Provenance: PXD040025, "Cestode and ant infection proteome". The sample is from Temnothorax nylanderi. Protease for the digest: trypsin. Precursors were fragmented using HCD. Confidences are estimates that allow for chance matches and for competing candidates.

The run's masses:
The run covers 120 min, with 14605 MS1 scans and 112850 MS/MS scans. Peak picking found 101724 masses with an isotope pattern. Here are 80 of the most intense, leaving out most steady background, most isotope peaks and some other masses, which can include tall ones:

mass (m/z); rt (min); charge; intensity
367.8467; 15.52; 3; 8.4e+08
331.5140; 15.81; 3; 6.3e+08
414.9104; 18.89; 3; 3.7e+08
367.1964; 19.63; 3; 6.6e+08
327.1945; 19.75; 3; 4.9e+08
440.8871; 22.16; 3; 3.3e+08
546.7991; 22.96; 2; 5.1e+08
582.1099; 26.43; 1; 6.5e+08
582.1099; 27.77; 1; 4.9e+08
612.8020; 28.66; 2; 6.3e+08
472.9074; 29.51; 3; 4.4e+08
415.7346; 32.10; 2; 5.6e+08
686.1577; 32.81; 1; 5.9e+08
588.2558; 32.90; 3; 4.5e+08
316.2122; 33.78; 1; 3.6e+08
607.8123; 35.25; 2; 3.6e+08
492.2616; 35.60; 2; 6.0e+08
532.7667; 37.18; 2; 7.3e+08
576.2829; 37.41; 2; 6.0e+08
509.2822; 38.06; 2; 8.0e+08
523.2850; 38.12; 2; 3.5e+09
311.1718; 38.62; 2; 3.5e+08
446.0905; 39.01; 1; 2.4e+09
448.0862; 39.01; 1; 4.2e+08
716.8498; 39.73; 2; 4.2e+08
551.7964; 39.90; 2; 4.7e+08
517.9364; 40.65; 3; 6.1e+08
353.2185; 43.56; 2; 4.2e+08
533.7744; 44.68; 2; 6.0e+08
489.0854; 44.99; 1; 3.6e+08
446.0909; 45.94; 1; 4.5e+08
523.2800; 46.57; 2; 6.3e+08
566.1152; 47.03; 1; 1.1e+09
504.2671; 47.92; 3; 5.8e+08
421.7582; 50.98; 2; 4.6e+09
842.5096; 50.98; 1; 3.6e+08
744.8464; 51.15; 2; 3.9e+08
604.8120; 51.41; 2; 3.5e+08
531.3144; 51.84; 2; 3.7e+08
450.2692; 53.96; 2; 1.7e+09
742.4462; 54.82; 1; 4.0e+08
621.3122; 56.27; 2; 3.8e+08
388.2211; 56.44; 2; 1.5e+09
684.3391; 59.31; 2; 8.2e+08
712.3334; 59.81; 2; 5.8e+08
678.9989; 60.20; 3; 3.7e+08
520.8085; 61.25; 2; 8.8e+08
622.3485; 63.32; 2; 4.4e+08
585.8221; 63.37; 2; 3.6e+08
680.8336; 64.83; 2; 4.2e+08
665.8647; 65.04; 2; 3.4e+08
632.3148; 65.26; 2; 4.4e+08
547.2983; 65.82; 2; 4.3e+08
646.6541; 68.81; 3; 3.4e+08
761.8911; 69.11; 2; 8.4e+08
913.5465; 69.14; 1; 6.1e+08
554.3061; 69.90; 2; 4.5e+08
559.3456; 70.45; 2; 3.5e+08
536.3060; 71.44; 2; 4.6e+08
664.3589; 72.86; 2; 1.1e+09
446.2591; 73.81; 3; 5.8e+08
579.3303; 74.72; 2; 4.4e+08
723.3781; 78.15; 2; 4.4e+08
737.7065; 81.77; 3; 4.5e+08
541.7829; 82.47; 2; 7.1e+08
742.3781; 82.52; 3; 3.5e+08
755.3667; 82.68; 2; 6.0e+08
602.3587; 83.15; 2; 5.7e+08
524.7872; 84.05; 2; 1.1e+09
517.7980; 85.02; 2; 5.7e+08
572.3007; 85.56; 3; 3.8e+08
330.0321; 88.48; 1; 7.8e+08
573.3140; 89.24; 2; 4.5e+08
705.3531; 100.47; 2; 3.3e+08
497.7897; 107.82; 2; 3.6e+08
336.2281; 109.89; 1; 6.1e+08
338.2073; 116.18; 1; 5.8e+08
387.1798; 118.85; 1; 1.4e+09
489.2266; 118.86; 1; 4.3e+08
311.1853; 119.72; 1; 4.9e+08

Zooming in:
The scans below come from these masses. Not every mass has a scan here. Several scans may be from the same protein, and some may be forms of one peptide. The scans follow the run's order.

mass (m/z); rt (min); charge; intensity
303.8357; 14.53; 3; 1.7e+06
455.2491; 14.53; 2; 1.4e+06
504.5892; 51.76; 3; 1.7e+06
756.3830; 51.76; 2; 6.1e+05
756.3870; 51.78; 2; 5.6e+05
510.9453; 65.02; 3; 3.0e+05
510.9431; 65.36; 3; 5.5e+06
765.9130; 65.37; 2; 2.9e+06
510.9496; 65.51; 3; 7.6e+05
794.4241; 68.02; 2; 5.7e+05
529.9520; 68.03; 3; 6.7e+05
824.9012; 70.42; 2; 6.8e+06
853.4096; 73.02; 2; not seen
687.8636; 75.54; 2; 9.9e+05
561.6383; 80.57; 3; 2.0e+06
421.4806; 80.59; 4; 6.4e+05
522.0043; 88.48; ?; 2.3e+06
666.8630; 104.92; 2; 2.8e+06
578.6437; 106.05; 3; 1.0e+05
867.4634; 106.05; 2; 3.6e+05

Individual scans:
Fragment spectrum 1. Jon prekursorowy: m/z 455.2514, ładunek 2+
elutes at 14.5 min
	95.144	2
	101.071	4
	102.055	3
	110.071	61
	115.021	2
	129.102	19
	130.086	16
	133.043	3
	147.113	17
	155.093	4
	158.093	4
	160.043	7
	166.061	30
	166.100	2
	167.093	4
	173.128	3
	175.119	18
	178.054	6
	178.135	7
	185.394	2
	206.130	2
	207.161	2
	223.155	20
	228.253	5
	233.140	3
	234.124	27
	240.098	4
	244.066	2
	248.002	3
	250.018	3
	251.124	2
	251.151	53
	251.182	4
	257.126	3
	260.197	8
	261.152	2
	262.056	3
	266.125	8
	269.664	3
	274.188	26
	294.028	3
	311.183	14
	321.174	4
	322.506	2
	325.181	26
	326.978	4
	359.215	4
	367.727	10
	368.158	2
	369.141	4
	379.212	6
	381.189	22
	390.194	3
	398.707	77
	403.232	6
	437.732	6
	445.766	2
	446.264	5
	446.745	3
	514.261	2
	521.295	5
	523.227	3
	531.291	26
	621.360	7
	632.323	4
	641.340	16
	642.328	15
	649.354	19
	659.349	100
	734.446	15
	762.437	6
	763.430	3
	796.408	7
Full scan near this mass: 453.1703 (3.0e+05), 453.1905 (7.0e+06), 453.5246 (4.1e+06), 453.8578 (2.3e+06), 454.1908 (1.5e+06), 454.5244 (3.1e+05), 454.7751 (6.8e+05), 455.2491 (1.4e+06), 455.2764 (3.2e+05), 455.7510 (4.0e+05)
Ions assigned: y1 +R (175.12), y2 +V (274.19), y3 +E (403.23), y4 +Q (531.29), y5 +Q (659.35), y6 +H (796.41), y6++ (398.71), b2 +LH (251.15), b3 +Q (379.21), y1-NH3 (158.09), y4-NH3 (514.26), y5-H2O (641.34), y5-NH3 (642.33), y5-H2O++ (321.17), y6-NH3++ (390.19), b2-H2O (233.14), a2 (223.16), int(QQ) (257.13), int(HQ) (266.13), int(HQQE) (523.23), immonium Q (101.07), immonium E (102.06), immonium H (110.07)
Best candidate: LHQQEVR
Match confidence: 0.99

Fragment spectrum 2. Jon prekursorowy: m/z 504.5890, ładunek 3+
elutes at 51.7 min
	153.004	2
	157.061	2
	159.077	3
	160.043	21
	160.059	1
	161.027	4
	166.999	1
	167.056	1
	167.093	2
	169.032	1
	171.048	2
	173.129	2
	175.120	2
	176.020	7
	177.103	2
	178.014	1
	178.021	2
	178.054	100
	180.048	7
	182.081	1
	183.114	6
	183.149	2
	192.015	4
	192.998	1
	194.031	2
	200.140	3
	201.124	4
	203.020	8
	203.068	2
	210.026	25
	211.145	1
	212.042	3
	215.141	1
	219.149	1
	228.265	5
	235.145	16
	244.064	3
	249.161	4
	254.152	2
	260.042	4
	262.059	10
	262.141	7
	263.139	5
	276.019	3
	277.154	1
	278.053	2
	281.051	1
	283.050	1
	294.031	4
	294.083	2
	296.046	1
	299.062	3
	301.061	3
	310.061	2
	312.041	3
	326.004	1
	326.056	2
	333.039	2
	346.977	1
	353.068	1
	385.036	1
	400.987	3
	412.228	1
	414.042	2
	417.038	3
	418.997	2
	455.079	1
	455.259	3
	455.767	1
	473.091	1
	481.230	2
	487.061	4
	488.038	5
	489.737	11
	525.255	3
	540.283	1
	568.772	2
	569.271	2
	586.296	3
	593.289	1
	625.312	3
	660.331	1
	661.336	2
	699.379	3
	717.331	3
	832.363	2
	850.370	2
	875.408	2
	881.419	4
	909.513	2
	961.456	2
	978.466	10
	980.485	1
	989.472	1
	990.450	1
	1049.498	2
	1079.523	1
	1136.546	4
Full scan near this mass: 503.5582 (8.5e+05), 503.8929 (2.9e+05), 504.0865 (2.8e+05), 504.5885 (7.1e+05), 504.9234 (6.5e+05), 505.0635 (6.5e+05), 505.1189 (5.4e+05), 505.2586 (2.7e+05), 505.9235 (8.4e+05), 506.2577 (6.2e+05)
Ions assigned: y2 +DK (262.14), y7 (881.42), y8 +P (978.47), y8++ (489.74), y9 +A (1049.50), y9++ (525.26), y10 +S (1136.55), y10++ (568.77), y11++ +L (625.31), b2 +VY (263.14), a2 (235.15), y10++ isotope (569.27)
Best candidate: VYLSAPSNRFDDK
Match confidence: 0.99

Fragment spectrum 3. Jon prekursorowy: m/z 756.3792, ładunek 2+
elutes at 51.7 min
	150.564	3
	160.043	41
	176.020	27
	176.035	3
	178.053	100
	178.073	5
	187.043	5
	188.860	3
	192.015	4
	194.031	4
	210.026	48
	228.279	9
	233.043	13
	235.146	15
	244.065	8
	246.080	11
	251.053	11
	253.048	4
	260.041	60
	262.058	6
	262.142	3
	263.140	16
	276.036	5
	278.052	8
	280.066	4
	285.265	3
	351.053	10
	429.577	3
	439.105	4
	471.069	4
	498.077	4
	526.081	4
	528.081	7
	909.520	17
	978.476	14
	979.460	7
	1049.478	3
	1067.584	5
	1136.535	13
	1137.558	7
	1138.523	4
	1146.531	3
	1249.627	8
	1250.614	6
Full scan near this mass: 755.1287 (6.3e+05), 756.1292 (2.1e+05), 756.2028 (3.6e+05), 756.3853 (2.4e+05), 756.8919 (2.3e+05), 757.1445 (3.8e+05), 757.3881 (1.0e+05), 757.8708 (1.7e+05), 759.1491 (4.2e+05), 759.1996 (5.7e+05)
Same neutral mass as scan 2, at another charge and at about the same time. Recurring here: that scan's b2, y2, y8 and y10.
Ions assigned: y2 +DK (262.14), y8 (978.48), y10 +SA (1136.54), y11 +L (1249.63), b2 +VY (263.14), b11 (1250.61), a2 (235.15)
Best candidate: VYLSAPSNRFDDK
Match confidence: 0.90

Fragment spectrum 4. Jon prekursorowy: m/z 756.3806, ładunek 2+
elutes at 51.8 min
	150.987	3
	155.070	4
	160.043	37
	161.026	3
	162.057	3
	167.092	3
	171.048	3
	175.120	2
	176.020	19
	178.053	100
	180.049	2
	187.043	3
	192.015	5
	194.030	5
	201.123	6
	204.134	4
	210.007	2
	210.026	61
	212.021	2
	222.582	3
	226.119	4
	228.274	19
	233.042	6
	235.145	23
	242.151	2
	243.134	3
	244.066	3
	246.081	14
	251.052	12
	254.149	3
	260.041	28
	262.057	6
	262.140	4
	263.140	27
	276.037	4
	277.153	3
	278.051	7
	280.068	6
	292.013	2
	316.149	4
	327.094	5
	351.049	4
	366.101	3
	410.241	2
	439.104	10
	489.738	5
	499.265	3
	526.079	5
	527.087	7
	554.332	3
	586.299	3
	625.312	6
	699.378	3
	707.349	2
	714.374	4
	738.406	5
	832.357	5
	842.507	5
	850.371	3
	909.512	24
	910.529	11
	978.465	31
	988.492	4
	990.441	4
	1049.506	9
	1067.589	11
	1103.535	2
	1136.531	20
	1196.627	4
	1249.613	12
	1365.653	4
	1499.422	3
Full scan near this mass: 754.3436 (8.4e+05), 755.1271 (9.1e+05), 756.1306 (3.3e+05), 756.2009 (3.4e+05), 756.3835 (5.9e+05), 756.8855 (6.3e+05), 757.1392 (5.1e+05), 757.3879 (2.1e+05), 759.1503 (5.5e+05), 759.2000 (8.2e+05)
The same neutral mass as scan 2, in a different charge state and at about the same time. The peaks in common include scan 2's b2, y2, y8, y8++, y9, y10 and y11++.
Ions assigned: y2 +DK (262.14), y8 (978.47), y8++ (489.74), y9 +A (1049.51), y10 +S (1136.53), y11 +L (1249.61), y11++ (625.31), b2 +VY (263.14), b12 (1365.65), a2 (235.15)
Best candidate: VYLSAPSNRFDDK
Match confidence: 0.95

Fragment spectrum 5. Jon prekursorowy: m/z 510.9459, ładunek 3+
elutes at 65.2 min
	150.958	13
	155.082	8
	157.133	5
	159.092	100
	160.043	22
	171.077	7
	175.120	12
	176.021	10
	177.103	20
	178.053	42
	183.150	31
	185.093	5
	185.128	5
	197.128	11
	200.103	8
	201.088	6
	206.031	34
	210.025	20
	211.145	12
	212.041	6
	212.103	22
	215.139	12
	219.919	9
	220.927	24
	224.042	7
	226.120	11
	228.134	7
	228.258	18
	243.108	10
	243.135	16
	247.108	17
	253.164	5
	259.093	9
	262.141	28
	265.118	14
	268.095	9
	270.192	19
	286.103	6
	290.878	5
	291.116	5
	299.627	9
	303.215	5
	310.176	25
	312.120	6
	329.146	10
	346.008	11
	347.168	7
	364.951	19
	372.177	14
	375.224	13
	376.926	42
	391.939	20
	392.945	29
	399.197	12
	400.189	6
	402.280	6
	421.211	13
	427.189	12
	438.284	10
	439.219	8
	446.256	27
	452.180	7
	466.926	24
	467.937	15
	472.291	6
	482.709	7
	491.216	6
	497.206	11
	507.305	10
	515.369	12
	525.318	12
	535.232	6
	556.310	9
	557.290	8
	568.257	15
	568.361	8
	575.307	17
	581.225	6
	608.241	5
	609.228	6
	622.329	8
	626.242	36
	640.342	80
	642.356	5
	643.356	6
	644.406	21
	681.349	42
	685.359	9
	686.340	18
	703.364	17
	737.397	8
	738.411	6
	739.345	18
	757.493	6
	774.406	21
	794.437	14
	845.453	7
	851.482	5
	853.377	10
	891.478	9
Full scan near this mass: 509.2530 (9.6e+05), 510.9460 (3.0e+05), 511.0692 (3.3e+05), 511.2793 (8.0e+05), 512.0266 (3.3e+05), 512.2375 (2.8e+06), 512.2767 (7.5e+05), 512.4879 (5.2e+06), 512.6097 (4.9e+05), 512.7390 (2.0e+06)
Ions assigned: y2 +YK (310.18), y3 +E (439.22), y4 +E (568.26), y5 +L (681.35), y6 +I (794.44), y7 +P (891.48), b2 +RL (270.19), b4 +PA (438.28), b5 +S (525.32), b6 +D (640.34), b7 +P (737.40), y3-H2O (421.21), b2-NH3 (253.16), b3-H2O++ (175.12), b5-H2O (507.31), b6-H2O (622.33)
Best candidate: RLPASDPILEEYK
Match confidence: 0.99

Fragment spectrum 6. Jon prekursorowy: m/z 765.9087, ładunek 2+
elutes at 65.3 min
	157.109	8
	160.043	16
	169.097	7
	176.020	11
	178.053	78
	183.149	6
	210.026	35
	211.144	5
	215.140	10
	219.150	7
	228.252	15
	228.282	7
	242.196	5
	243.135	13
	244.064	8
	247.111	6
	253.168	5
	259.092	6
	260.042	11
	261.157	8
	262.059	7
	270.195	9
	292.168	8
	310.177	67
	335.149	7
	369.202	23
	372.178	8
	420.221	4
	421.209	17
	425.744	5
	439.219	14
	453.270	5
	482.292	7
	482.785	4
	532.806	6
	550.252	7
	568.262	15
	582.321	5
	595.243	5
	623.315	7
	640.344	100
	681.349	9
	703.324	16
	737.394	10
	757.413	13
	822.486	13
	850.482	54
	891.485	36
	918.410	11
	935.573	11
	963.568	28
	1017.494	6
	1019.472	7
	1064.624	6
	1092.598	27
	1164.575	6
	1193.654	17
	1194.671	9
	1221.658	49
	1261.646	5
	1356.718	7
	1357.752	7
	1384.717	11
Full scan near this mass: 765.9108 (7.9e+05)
Same neutral mass as scan 5, in a different charge state and at about the same time. Shared peaks include that scan's b2, b6, b7, y2, y3, y4, y5 and y7.
Ions assigned: y2 +YK (310.18), y3 +E (439.22), y4 +E (568.26), y5 +L (681.35), y7 +PI (891.49), y10 +ASD (1164.58), y11 +P (1261.65), b2 +RL (270.20), b6 (640.34), b7 +P (737.39), b7++ (369.20), b8 +I (850.48), b8++ (425.74), b9 +L (963.57), b9++ (482.29), b10 +E (1092.60), b11 +E (1221.66), b12 +Y (1384.72), y2-H2O (292.17), y3-H2O (421.21), y4-H2O (550.25), y12-H2O (1356.72), b2-NH3 (253.17), b6-NH3 (623.32), a2 (242.20), a8 (822.49), a9 (935.57), a11 (1193.65), int(PA) (169.10), int(LP-CO) (183.15), int(LP) (211.14), int(LE-CO) (215.14), int(LE) (243.14), int(EE) (259.09), int(LEE) (372.18), int(PILE) (453.27)
Best candidate: RLPASDPILEEYK
Match confidence: 0.90

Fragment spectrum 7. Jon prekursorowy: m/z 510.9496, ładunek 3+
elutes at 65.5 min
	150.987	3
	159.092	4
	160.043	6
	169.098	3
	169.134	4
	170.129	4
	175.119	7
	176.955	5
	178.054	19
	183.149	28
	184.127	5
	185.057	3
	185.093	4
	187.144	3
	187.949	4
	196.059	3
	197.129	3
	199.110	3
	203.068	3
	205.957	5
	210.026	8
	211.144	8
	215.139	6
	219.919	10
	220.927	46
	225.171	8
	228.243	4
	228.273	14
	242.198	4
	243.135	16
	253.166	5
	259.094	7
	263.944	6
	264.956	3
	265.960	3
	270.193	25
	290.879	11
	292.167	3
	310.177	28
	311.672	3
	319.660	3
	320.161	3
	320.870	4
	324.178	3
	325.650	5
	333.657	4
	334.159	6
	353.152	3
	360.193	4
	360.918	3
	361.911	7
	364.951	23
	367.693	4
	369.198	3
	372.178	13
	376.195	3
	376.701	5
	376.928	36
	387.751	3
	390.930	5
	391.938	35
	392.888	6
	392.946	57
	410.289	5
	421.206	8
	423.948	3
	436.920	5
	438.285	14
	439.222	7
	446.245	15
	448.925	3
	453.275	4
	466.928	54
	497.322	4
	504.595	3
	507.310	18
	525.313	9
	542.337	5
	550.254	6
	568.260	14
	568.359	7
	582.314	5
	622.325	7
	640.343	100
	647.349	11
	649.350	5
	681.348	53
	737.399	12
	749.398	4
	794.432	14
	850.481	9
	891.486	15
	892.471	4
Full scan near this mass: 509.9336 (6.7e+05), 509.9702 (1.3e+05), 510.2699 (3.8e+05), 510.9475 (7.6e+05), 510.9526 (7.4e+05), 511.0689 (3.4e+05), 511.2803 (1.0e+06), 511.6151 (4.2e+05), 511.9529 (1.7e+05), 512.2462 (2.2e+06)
Same precursor as scan 5 and at about the same time. Shared peaks include scan 5's b6, b7, y2, y3, y4, y5, y6 and y7.
Ions assigned: y2 +YK (310.18), y3 +E (439.22), y4 +E (568.26), y5 +L (681.35), y6 +I (794.43), y7 +P (891.49), y7++ (446.25), b2 +RL (270.19), b3++ +P (184.13), b4 +A (438.29), b5 +S (525.31), b6 +D (640.34), b7 +P (737.40), b7++ (369.20), b8 +I (850.48), y2-H2O (292.17), y3-H2O (421.21), y4-H2O (550.25), b2-NH3 (253.17), b3-H2O++ (175.12), b5-H2O (507.31), b6-H2O (622.33), b6-H2O++ (311.67), b7-H2O++ (360.19), a2 (242.20), a4 (410.29), a5 (497.32), int(LEE) (372.18), int(PILE) (453.28), int(PILEE) (582.31)
Best candidate: RLPASDPILEEYK
Match confidence: 0.90

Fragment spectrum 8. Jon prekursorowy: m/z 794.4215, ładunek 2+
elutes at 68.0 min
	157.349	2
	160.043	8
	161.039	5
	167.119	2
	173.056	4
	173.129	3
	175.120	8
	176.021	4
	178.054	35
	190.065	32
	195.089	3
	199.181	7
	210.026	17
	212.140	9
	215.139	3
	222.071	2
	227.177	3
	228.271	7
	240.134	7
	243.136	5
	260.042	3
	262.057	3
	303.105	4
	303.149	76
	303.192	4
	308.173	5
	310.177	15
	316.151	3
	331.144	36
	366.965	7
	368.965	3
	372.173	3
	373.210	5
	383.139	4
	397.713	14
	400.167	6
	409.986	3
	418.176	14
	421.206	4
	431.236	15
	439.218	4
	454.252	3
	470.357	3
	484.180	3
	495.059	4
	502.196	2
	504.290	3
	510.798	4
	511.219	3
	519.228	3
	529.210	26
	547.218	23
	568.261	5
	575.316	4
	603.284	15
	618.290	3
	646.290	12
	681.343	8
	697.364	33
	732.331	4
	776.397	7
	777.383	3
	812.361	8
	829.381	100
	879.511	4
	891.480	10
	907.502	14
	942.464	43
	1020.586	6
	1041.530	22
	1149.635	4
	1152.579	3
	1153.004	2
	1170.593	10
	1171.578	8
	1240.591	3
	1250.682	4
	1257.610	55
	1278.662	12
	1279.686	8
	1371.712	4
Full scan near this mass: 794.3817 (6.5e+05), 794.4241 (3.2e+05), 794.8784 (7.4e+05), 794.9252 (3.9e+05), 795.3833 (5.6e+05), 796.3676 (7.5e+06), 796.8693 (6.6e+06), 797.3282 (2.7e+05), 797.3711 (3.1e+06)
Ions assigned: y2 +YK (310.18), y3 +E (439.22), y4 +E (568.26), y5 +L (681.34), y7 +PI (891.48), b6 (697.36), b7++ +P (397.71), b8 +I (907.50), b8++ (454.25), b9 +L (1020.59), b9++ (510.80), b10 +E (1149.64), b10++ (575.32), b11 +E (1278.66), y3-H2O (421.21), b7-H2O (776.40), b7-NH3 (777.38), a8 (879.51), a11 (1250.68)
Best candidate: RLPASD(cam)PILEEYK
Match confidence: 0.20
Other candidates: (cam)-RLPASDPILEEYK (prob. 0.20); another sequence or form (prob. 0.60)
The doubt is over which residue is modified.

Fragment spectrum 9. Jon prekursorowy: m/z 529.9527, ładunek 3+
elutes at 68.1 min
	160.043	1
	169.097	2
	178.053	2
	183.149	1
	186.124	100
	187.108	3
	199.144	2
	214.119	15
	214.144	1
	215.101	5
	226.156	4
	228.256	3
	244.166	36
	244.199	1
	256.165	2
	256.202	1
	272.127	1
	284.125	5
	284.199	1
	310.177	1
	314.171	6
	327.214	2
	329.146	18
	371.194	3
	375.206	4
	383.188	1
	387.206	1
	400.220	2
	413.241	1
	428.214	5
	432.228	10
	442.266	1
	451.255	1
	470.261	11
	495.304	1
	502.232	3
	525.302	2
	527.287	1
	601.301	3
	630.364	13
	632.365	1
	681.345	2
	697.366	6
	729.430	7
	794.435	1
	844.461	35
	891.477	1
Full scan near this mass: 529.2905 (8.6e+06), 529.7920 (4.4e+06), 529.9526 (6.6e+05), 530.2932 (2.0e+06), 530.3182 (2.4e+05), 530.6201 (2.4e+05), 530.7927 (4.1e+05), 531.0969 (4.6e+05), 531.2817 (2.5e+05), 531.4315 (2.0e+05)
Ions assigned: y2 +YK (310.18), y5 +LEE (681.35), y6 +I (794.44), y7 +P (891.48), b2 +(cam)-RL (327.21), b4 +PA (495.30), b6 +SD (697.37)
Best candidate: (cam)-RLPASDPILEEYK
Match confidence: 0.40
Other candidates: another sequence or form (prob. 0.60)

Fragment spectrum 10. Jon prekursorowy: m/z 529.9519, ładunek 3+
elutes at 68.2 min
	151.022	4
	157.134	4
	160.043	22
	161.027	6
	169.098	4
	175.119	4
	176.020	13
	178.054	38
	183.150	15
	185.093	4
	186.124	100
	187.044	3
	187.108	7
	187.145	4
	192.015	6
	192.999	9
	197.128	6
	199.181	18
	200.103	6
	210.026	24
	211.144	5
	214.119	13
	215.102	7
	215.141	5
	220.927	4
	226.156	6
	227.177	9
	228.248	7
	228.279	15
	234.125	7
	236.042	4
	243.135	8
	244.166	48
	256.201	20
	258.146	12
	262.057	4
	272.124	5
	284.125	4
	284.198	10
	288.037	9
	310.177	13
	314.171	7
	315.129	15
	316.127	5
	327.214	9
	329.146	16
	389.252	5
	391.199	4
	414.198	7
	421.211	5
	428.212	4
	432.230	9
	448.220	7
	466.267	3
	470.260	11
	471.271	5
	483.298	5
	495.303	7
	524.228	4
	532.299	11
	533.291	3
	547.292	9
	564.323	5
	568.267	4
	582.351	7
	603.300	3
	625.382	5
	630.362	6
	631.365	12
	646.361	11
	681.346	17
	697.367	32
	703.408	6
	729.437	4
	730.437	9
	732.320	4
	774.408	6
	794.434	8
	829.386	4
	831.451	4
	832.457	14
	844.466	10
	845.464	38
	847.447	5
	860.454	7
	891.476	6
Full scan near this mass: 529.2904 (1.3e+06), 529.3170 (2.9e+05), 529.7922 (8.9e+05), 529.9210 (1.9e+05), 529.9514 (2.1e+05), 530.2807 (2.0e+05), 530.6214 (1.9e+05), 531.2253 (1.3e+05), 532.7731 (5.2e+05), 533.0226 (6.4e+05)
Ions assigned: y2 +YK (310.18), y4 +EE (568.27), y5 +L (681.35), y6 +I (794.43), y7 +P (891.48), b2 +(cam)-RL (327.21), b4 +PA (495.30), b6 +SD (697.37), y3-H2O (421.21), b5-H2O (564.32)
Best candidate: (cam)-RLPASDPILEEYK
Match confidence: 0.40
Other candidates: another sequence or form (prob. 0.60)

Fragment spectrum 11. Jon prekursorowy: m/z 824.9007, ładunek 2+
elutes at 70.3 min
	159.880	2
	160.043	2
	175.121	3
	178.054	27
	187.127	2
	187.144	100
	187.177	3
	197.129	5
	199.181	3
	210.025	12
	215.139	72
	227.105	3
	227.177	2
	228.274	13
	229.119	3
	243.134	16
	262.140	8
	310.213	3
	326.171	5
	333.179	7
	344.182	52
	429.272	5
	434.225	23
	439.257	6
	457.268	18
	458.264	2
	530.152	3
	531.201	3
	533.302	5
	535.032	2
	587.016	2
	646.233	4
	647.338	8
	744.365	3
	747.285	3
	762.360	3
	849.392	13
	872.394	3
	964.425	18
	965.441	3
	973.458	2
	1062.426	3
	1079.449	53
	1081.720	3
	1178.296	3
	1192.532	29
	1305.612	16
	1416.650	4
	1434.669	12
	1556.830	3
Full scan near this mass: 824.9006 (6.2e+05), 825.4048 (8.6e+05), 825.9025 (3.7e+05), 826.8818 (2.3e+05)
Ions assigned: y2 +DK (262.14), y3 +A (333.18), y4 +T (434.23), y5 +V (533.30), y6 +N (647.34), y7 +D (762.36), y8 +S (849.39), y9 +D (964.43), y10 +D (1079.45), y11 +I (1192.53), y12 +L (1305.61), y13 +E (1434.67), b2 +TI (215.14), b3 +E (344.18), b4 +L (457.27), y7-H2O (744.37), y10-NH3 (1062.43), y13-H2O (1416.65), b2-H2O (197.13), b3-H2O (326.17), b4-H2O (439.26), a2 (187.14), a4 (429.27), int(LI-CO) (199.18), int(LI) (227.18), int(ID) (229.12), int(IE) (243.13)
Best candidate: TIELIDDSDNVTADK
Match confidence: 0.99

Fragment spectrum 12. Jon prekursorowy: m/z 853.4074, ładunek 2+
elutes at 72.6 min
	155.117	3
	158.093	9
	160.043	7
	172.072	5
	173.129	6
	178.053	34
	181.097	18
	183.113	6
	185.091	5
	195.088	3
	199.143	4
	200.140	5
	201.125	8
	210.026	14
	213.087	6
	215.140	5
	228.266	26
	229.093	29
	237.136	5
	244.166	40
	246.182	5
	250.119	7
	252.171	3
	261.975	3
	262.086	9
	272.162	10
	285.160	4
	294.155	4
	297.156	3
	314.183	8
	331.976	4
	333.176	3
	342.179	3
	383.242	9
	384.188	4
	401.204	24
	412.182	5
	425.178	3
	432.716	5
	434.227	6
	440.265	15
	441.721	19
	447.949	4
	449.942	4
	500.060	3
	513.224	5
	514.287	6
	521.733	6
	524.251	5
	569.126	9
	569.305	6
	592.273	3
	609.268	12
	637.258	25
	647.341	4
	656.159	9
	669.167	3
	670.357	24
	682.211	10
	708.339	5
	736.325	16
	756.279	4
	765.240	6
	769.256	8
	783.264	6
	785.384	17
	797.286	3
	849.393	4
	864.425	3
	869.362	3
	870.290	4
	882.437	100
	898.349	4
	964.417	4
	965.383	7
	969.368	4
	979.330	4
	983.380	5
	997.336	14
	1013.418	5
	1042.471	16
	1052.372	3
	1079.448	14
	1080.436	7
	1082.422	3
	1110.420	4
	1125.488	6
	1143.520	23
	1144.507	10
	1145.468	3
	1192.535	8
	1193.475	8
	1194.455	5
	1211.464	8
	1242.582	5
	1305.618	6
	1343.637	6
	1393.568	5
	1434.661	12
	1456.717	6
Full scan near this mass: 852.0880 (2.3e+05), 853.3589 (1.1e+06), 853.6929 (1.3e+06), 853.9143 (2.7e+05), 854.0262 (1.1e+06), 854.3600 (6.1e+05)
Relative to scan 11, this peptide measures about 57.01 Da heavier. Recurring here: that scan's y4, y6, y8, y9, y10, y11, y12 and y13. Moved by the same mass: that scan's b3 to 401.20, b4 to 514.29.
Ions assigned: y3 +ADK (333.18), y4 +T (434.23), y6 +NV (647.34), y8 +SD (849.39), y9 +D (964.42), y10 +D (1079.45), y11 +I (1192.54), y12 +L (1305.62), y13 +E (1434.66), b2 +(cam)-TI (272.16), b3 +E (401.20), b4 +L (514.29), a2 (244.17)
Best candidate: (cam)-TIELIDDSDNVTADK
Match confidence: 0.70
Other candidates: another sequence or form (prob. 0.30)

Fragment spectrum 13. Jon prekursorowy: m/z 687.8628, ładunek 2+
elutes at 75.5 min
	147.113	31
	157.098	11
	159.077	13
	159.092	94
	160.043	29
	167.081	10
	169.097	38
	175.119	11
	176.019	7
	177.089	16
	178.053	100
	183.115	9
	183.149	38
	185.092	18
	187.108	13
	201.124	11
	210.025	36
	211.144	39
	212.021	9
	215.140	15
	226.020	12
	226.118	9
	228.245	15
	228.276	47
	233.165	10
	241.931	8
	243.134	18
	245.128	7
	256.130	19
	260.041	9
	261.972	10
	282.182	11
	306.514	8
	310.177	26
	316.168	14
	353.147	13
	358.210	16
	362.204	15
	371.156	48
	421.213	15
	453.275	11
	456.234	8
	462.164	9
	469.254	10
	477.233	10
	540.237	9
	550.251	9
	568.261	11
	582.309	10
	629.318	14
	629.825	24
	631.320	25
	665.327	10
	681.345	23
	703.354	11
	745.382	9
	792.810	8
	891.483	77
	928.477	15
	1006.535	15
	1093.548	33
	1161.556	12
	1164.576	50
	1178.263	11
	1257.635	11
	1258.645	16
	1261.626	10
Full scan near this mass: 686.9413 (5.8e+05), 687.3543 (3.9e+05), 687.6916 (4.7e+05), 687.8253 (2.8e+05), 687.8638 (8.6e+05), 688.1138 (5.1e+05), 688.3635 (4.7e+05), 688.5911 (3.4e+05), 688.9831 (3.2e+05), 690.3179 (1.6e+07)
Compared with scan 6, this peptide measures about 156.09 Da lighter. Recurring here: that scan's y2, y4, y5, y7, y10 and y11.
Ions assigned: y1 +K (147.11), y2 +Y (310.18), y4 +EE (568.26), y5 +L (681.35), y7 +PI (891.48), y9 +SD (1093.55), y10 +A (1164.58), y11 +P (1261.63), y11++ (631.32), b2 +LP (211.14), b3 +A (282.18), y3-H2O (421.21), y4-H2O (550.25), a2 (183.15), int(PAS) (256.13), int(PASD) (371.16), int(PILE) (453.28), int(PILEEY) (745.38)
Best candidate: LPASDPILEEYK
Match confidence: 0.99

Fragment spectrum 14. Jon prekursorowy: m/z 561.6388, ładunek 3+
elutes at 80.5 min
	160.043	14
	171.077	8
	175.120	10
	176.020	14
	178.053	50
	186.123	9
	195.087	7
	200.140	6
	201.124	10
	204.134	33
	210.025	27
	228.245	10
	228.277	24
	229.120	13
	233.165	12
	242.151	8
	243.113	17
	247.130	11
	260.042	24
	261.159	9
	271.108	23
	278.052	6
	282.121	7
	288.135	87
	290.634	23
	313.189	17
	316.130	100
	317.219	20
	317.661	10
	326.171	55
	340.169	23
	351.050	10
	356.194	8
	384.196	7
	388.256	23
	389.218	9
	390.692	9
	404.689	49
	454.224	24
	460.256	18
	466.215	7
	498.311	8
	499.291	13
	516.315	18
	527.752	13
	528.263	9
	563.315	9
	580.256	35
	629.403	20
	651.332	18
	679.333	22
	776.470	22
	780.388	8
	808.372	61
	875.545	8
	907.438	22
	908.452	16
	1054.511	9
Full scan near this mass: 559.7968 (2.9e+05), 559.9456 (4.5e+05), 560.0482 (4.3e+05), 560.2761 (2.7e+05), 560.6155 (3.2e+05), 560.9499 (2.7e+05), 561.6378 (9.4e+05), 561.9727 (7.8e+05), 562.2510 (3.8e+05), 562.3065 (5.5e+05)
Ions assigned: y2 +GK (204.13), y3 +I (317.22), y4 +A (388.26), y5 +Q (516.32), y6 +L (629.40), y7 +F (776.47), y8 +V (875.55), b2 +GH (195.09), b4 +RD (466.22), b5 +N (580.26), b5++ (290.63), b6 +V (679.33), b6++ (340.17), b7 +E (808.37), b7++ (404.69), b8 +V (907.44), b8++ (454.22), b9 +F (1054.51), b9++ (527.75), y2-H2O (186.12), y5-NH3 (499.29), b5-NH3++ (282.12), a6 (651.33), int(AIG) (242.15), int(LQA) (313.19), int(FLQ) (389.22), int(FLQA) (460.26)
Best candidate: GHRDNVEVFLQAIGK
Match confidence: 0.99

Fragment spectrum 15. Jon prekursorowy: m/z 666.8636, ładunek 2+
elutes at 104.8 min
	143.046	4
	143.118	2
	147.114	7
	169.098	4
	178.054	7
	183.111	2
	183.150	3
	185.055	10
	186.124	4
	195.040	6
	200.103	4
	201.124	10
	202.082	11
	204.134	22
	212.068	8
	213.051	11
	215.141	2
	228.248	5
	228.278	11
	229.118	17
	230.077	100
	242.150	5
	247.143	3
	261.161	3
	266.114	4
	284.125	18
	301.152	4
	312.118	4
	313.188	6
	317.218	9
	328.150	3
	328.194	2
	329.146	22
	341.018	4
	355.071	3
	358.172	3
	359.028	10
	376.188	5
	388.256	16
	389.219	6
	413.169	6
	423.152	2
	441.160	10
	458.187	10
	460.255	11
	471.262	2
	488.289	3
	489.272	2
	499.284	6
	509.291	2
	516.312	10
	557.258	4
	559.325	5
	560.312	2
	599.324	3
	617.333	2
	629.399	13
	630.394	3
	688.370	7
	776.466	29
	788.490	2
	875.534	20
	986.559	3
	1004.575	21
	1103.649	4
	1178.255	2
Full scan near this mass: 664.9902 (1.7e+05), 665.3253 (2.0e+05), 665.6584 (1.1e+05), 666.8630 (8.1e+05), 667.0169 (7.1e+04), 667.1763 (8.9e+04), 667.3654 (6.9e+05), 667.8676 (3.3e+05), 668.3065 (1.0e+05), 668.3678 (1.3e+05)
Compared with scan 14, this peptide measures about 350.18 Da lighter. Recurring here: scan 14's y2, y3, y4, y5, y6, y7 and y8. Shifted by that mass: scan 14's b5 to 230.08 (b2 here), b6 to 329.15 (b3 here), b7 to 458.19 (b4 here), b8 to 557.26 (b5 here).
Ions assigned: y1 +K (147.11), y2 +G (204.13), y3 +I (317.22), y4 +A (388.26), y5 +Q (516.31), y6 +L (629.40), y7 +F (776.47), y8 +V (875.53), y9 +E (1004.58), y10 +V (1103.65), b2 +DN (230.08), b3 +V (329.15), b4 +E (458.19), b5 +V (557.26), y2-H2O (186.12), y5-NH3 (499.28), y9-H2O (986.56), b2-H2O (212.07), b2-NH3 (213.05), b3-NH3 (312.12), b4-NH3 (441.16), a2 (202.08), a3 (301.15), int(QA) (200.10), int(VE-CO) (201.12), int(VE) (229.12), int(LQ) (242.15), int(VF) (247.14), int(FL) (261.16), int(LQA) (313.19), int(EVF) (376.19), int(FLQ) (389.22), int(FLQA) (460.26), int(VFLQ) (488.29), int(EVFL) (489.27)
Best candidate: DNVEVFLQAIGK
Match confidence: 0.99

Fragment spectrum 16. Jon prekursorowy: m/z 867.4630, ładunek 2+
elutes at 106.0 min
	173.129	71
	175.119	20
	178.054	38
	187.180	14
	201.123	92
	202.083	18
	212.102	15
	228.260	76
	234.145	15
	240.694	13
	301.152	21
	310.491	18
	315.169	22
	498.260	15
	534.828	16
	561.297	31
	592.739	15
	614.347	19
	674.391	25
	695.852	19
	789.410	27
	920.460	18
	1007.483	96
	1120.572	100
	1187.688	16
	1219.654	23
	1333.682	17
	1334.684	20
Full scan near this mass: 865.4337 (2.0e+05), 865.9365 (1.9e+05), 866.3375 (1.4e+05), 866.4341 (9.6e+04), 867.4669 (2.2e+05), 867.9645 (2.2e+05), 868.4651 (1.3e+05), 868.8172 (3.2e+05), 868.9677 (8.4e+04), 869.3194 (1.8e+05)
Ions assigned: y2 +SK (234.15), y5 +NNV (561.30), y6 +I (674.39), y7 +D (789.41), y8 +M (920.46), y9 +S (1007.48), y10 +I (1120.57), y11 +V (1219.65), y12 +N (1333.68), b2 +SL (201.12), b6 (614.35), b5-NH3 (498.26), a2 (173.13), int(SN) (202.08), int(SNV) (301.15), int(LSN) (315.17), y12 isotope (1334.68)
Best candidate: SLLSNVISMDINNVSK
Match confidence: 0.99

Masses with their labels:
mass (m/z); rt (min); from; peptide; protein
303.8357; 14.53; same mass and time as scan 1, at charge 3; LHQQEVR; Fatty acid synthase (A0A6J1QTV7)
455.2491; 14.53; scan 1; LHQQEVR; Fatty acid synthase (A0A6J1QTV7)
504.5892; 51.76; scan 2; VYLSAPSNRFDDK; Fatty acid synthase (A0A6J1QTV7)
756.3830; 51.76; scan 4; VYLSAPSNRFDDK; Fatty acid synthase (A0A6J1QTV7)
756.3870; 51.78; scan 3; VYLSAPSNRFDDK; Fatty acid synthase (A0A6J1QTV7)
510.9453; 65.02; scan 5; RLPASDPILEEYK; Fatty acid synthase (A0A6J1QTV7)
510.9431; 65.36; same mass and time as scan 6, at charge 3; RLPASDPILEEYK; Fatty acid synthase (A0A6J1QTV7)
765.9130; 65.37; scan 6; RLPASDPILEEYK; Fatty acid synthase (A0A6J1QTV7)
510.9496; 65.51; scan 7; RLPASDPILEEYK; Fatty acid synthase (A0A6J1QTV7)
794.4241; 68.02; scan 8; RLPASD(cam)PILEEYK (only a guess); Fatty acid synthase (A0A6J1QTV7), if the peptide is right
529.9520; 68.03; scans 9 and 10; (cam)-RLPASDPILEEYK (only a guess); Fatty acid synthase (A0A6J1QTV7), if the peptide is right
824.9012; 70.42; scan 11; TIELIDDSDNVTADK; Fatty acid synthase (A0A6J1QTV7)
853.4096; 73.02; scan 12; (cam)-TIELIDDSDNVTADK (uncertain); Fatty acid synthase (A0A6J1QTV7), if the peptide is right
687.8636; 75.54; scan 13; LPASDPILEEYK; Fatty acid synthase (A0A6J1QTV7)
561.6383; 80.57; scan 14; GHRDNVEVFLQAIGK; Fatty acid synthase (A0A6J1QTV7)
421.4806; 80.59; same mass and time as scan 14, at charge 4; GHRDNVEVFLQAIGK; Fatty acid synthase (A0A6J1QTV7)
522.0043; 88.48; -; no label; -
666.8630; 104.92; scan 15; DNVEVFLQAIGK; Fatty acid synthase (A0A6J1QTV7)
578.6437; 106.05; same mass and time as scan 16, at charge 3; SLLSNVISMDINNVSK; Fatty acid synthase (A0A6J1QTV7)
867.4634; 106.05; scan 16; SLLSNVISMDINNVSK; Fatty acid synthase (A0A6J1QTV7)

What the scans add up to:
- Scans 1, 2, 3, 4, 5, 6, 7, 11, 13, 14, 15 and 16: 8 peptides of Fatty acid synthase (LOC112463257, A0A6J1QTV7, Temnothorax curvispinosus). These scans cover residues 808-822, 1077-1083, 1121-1133, 1167-1181 and 1201-1229 of its 2411 residues. Scans 8, 9, 10 and 12 may belong here too.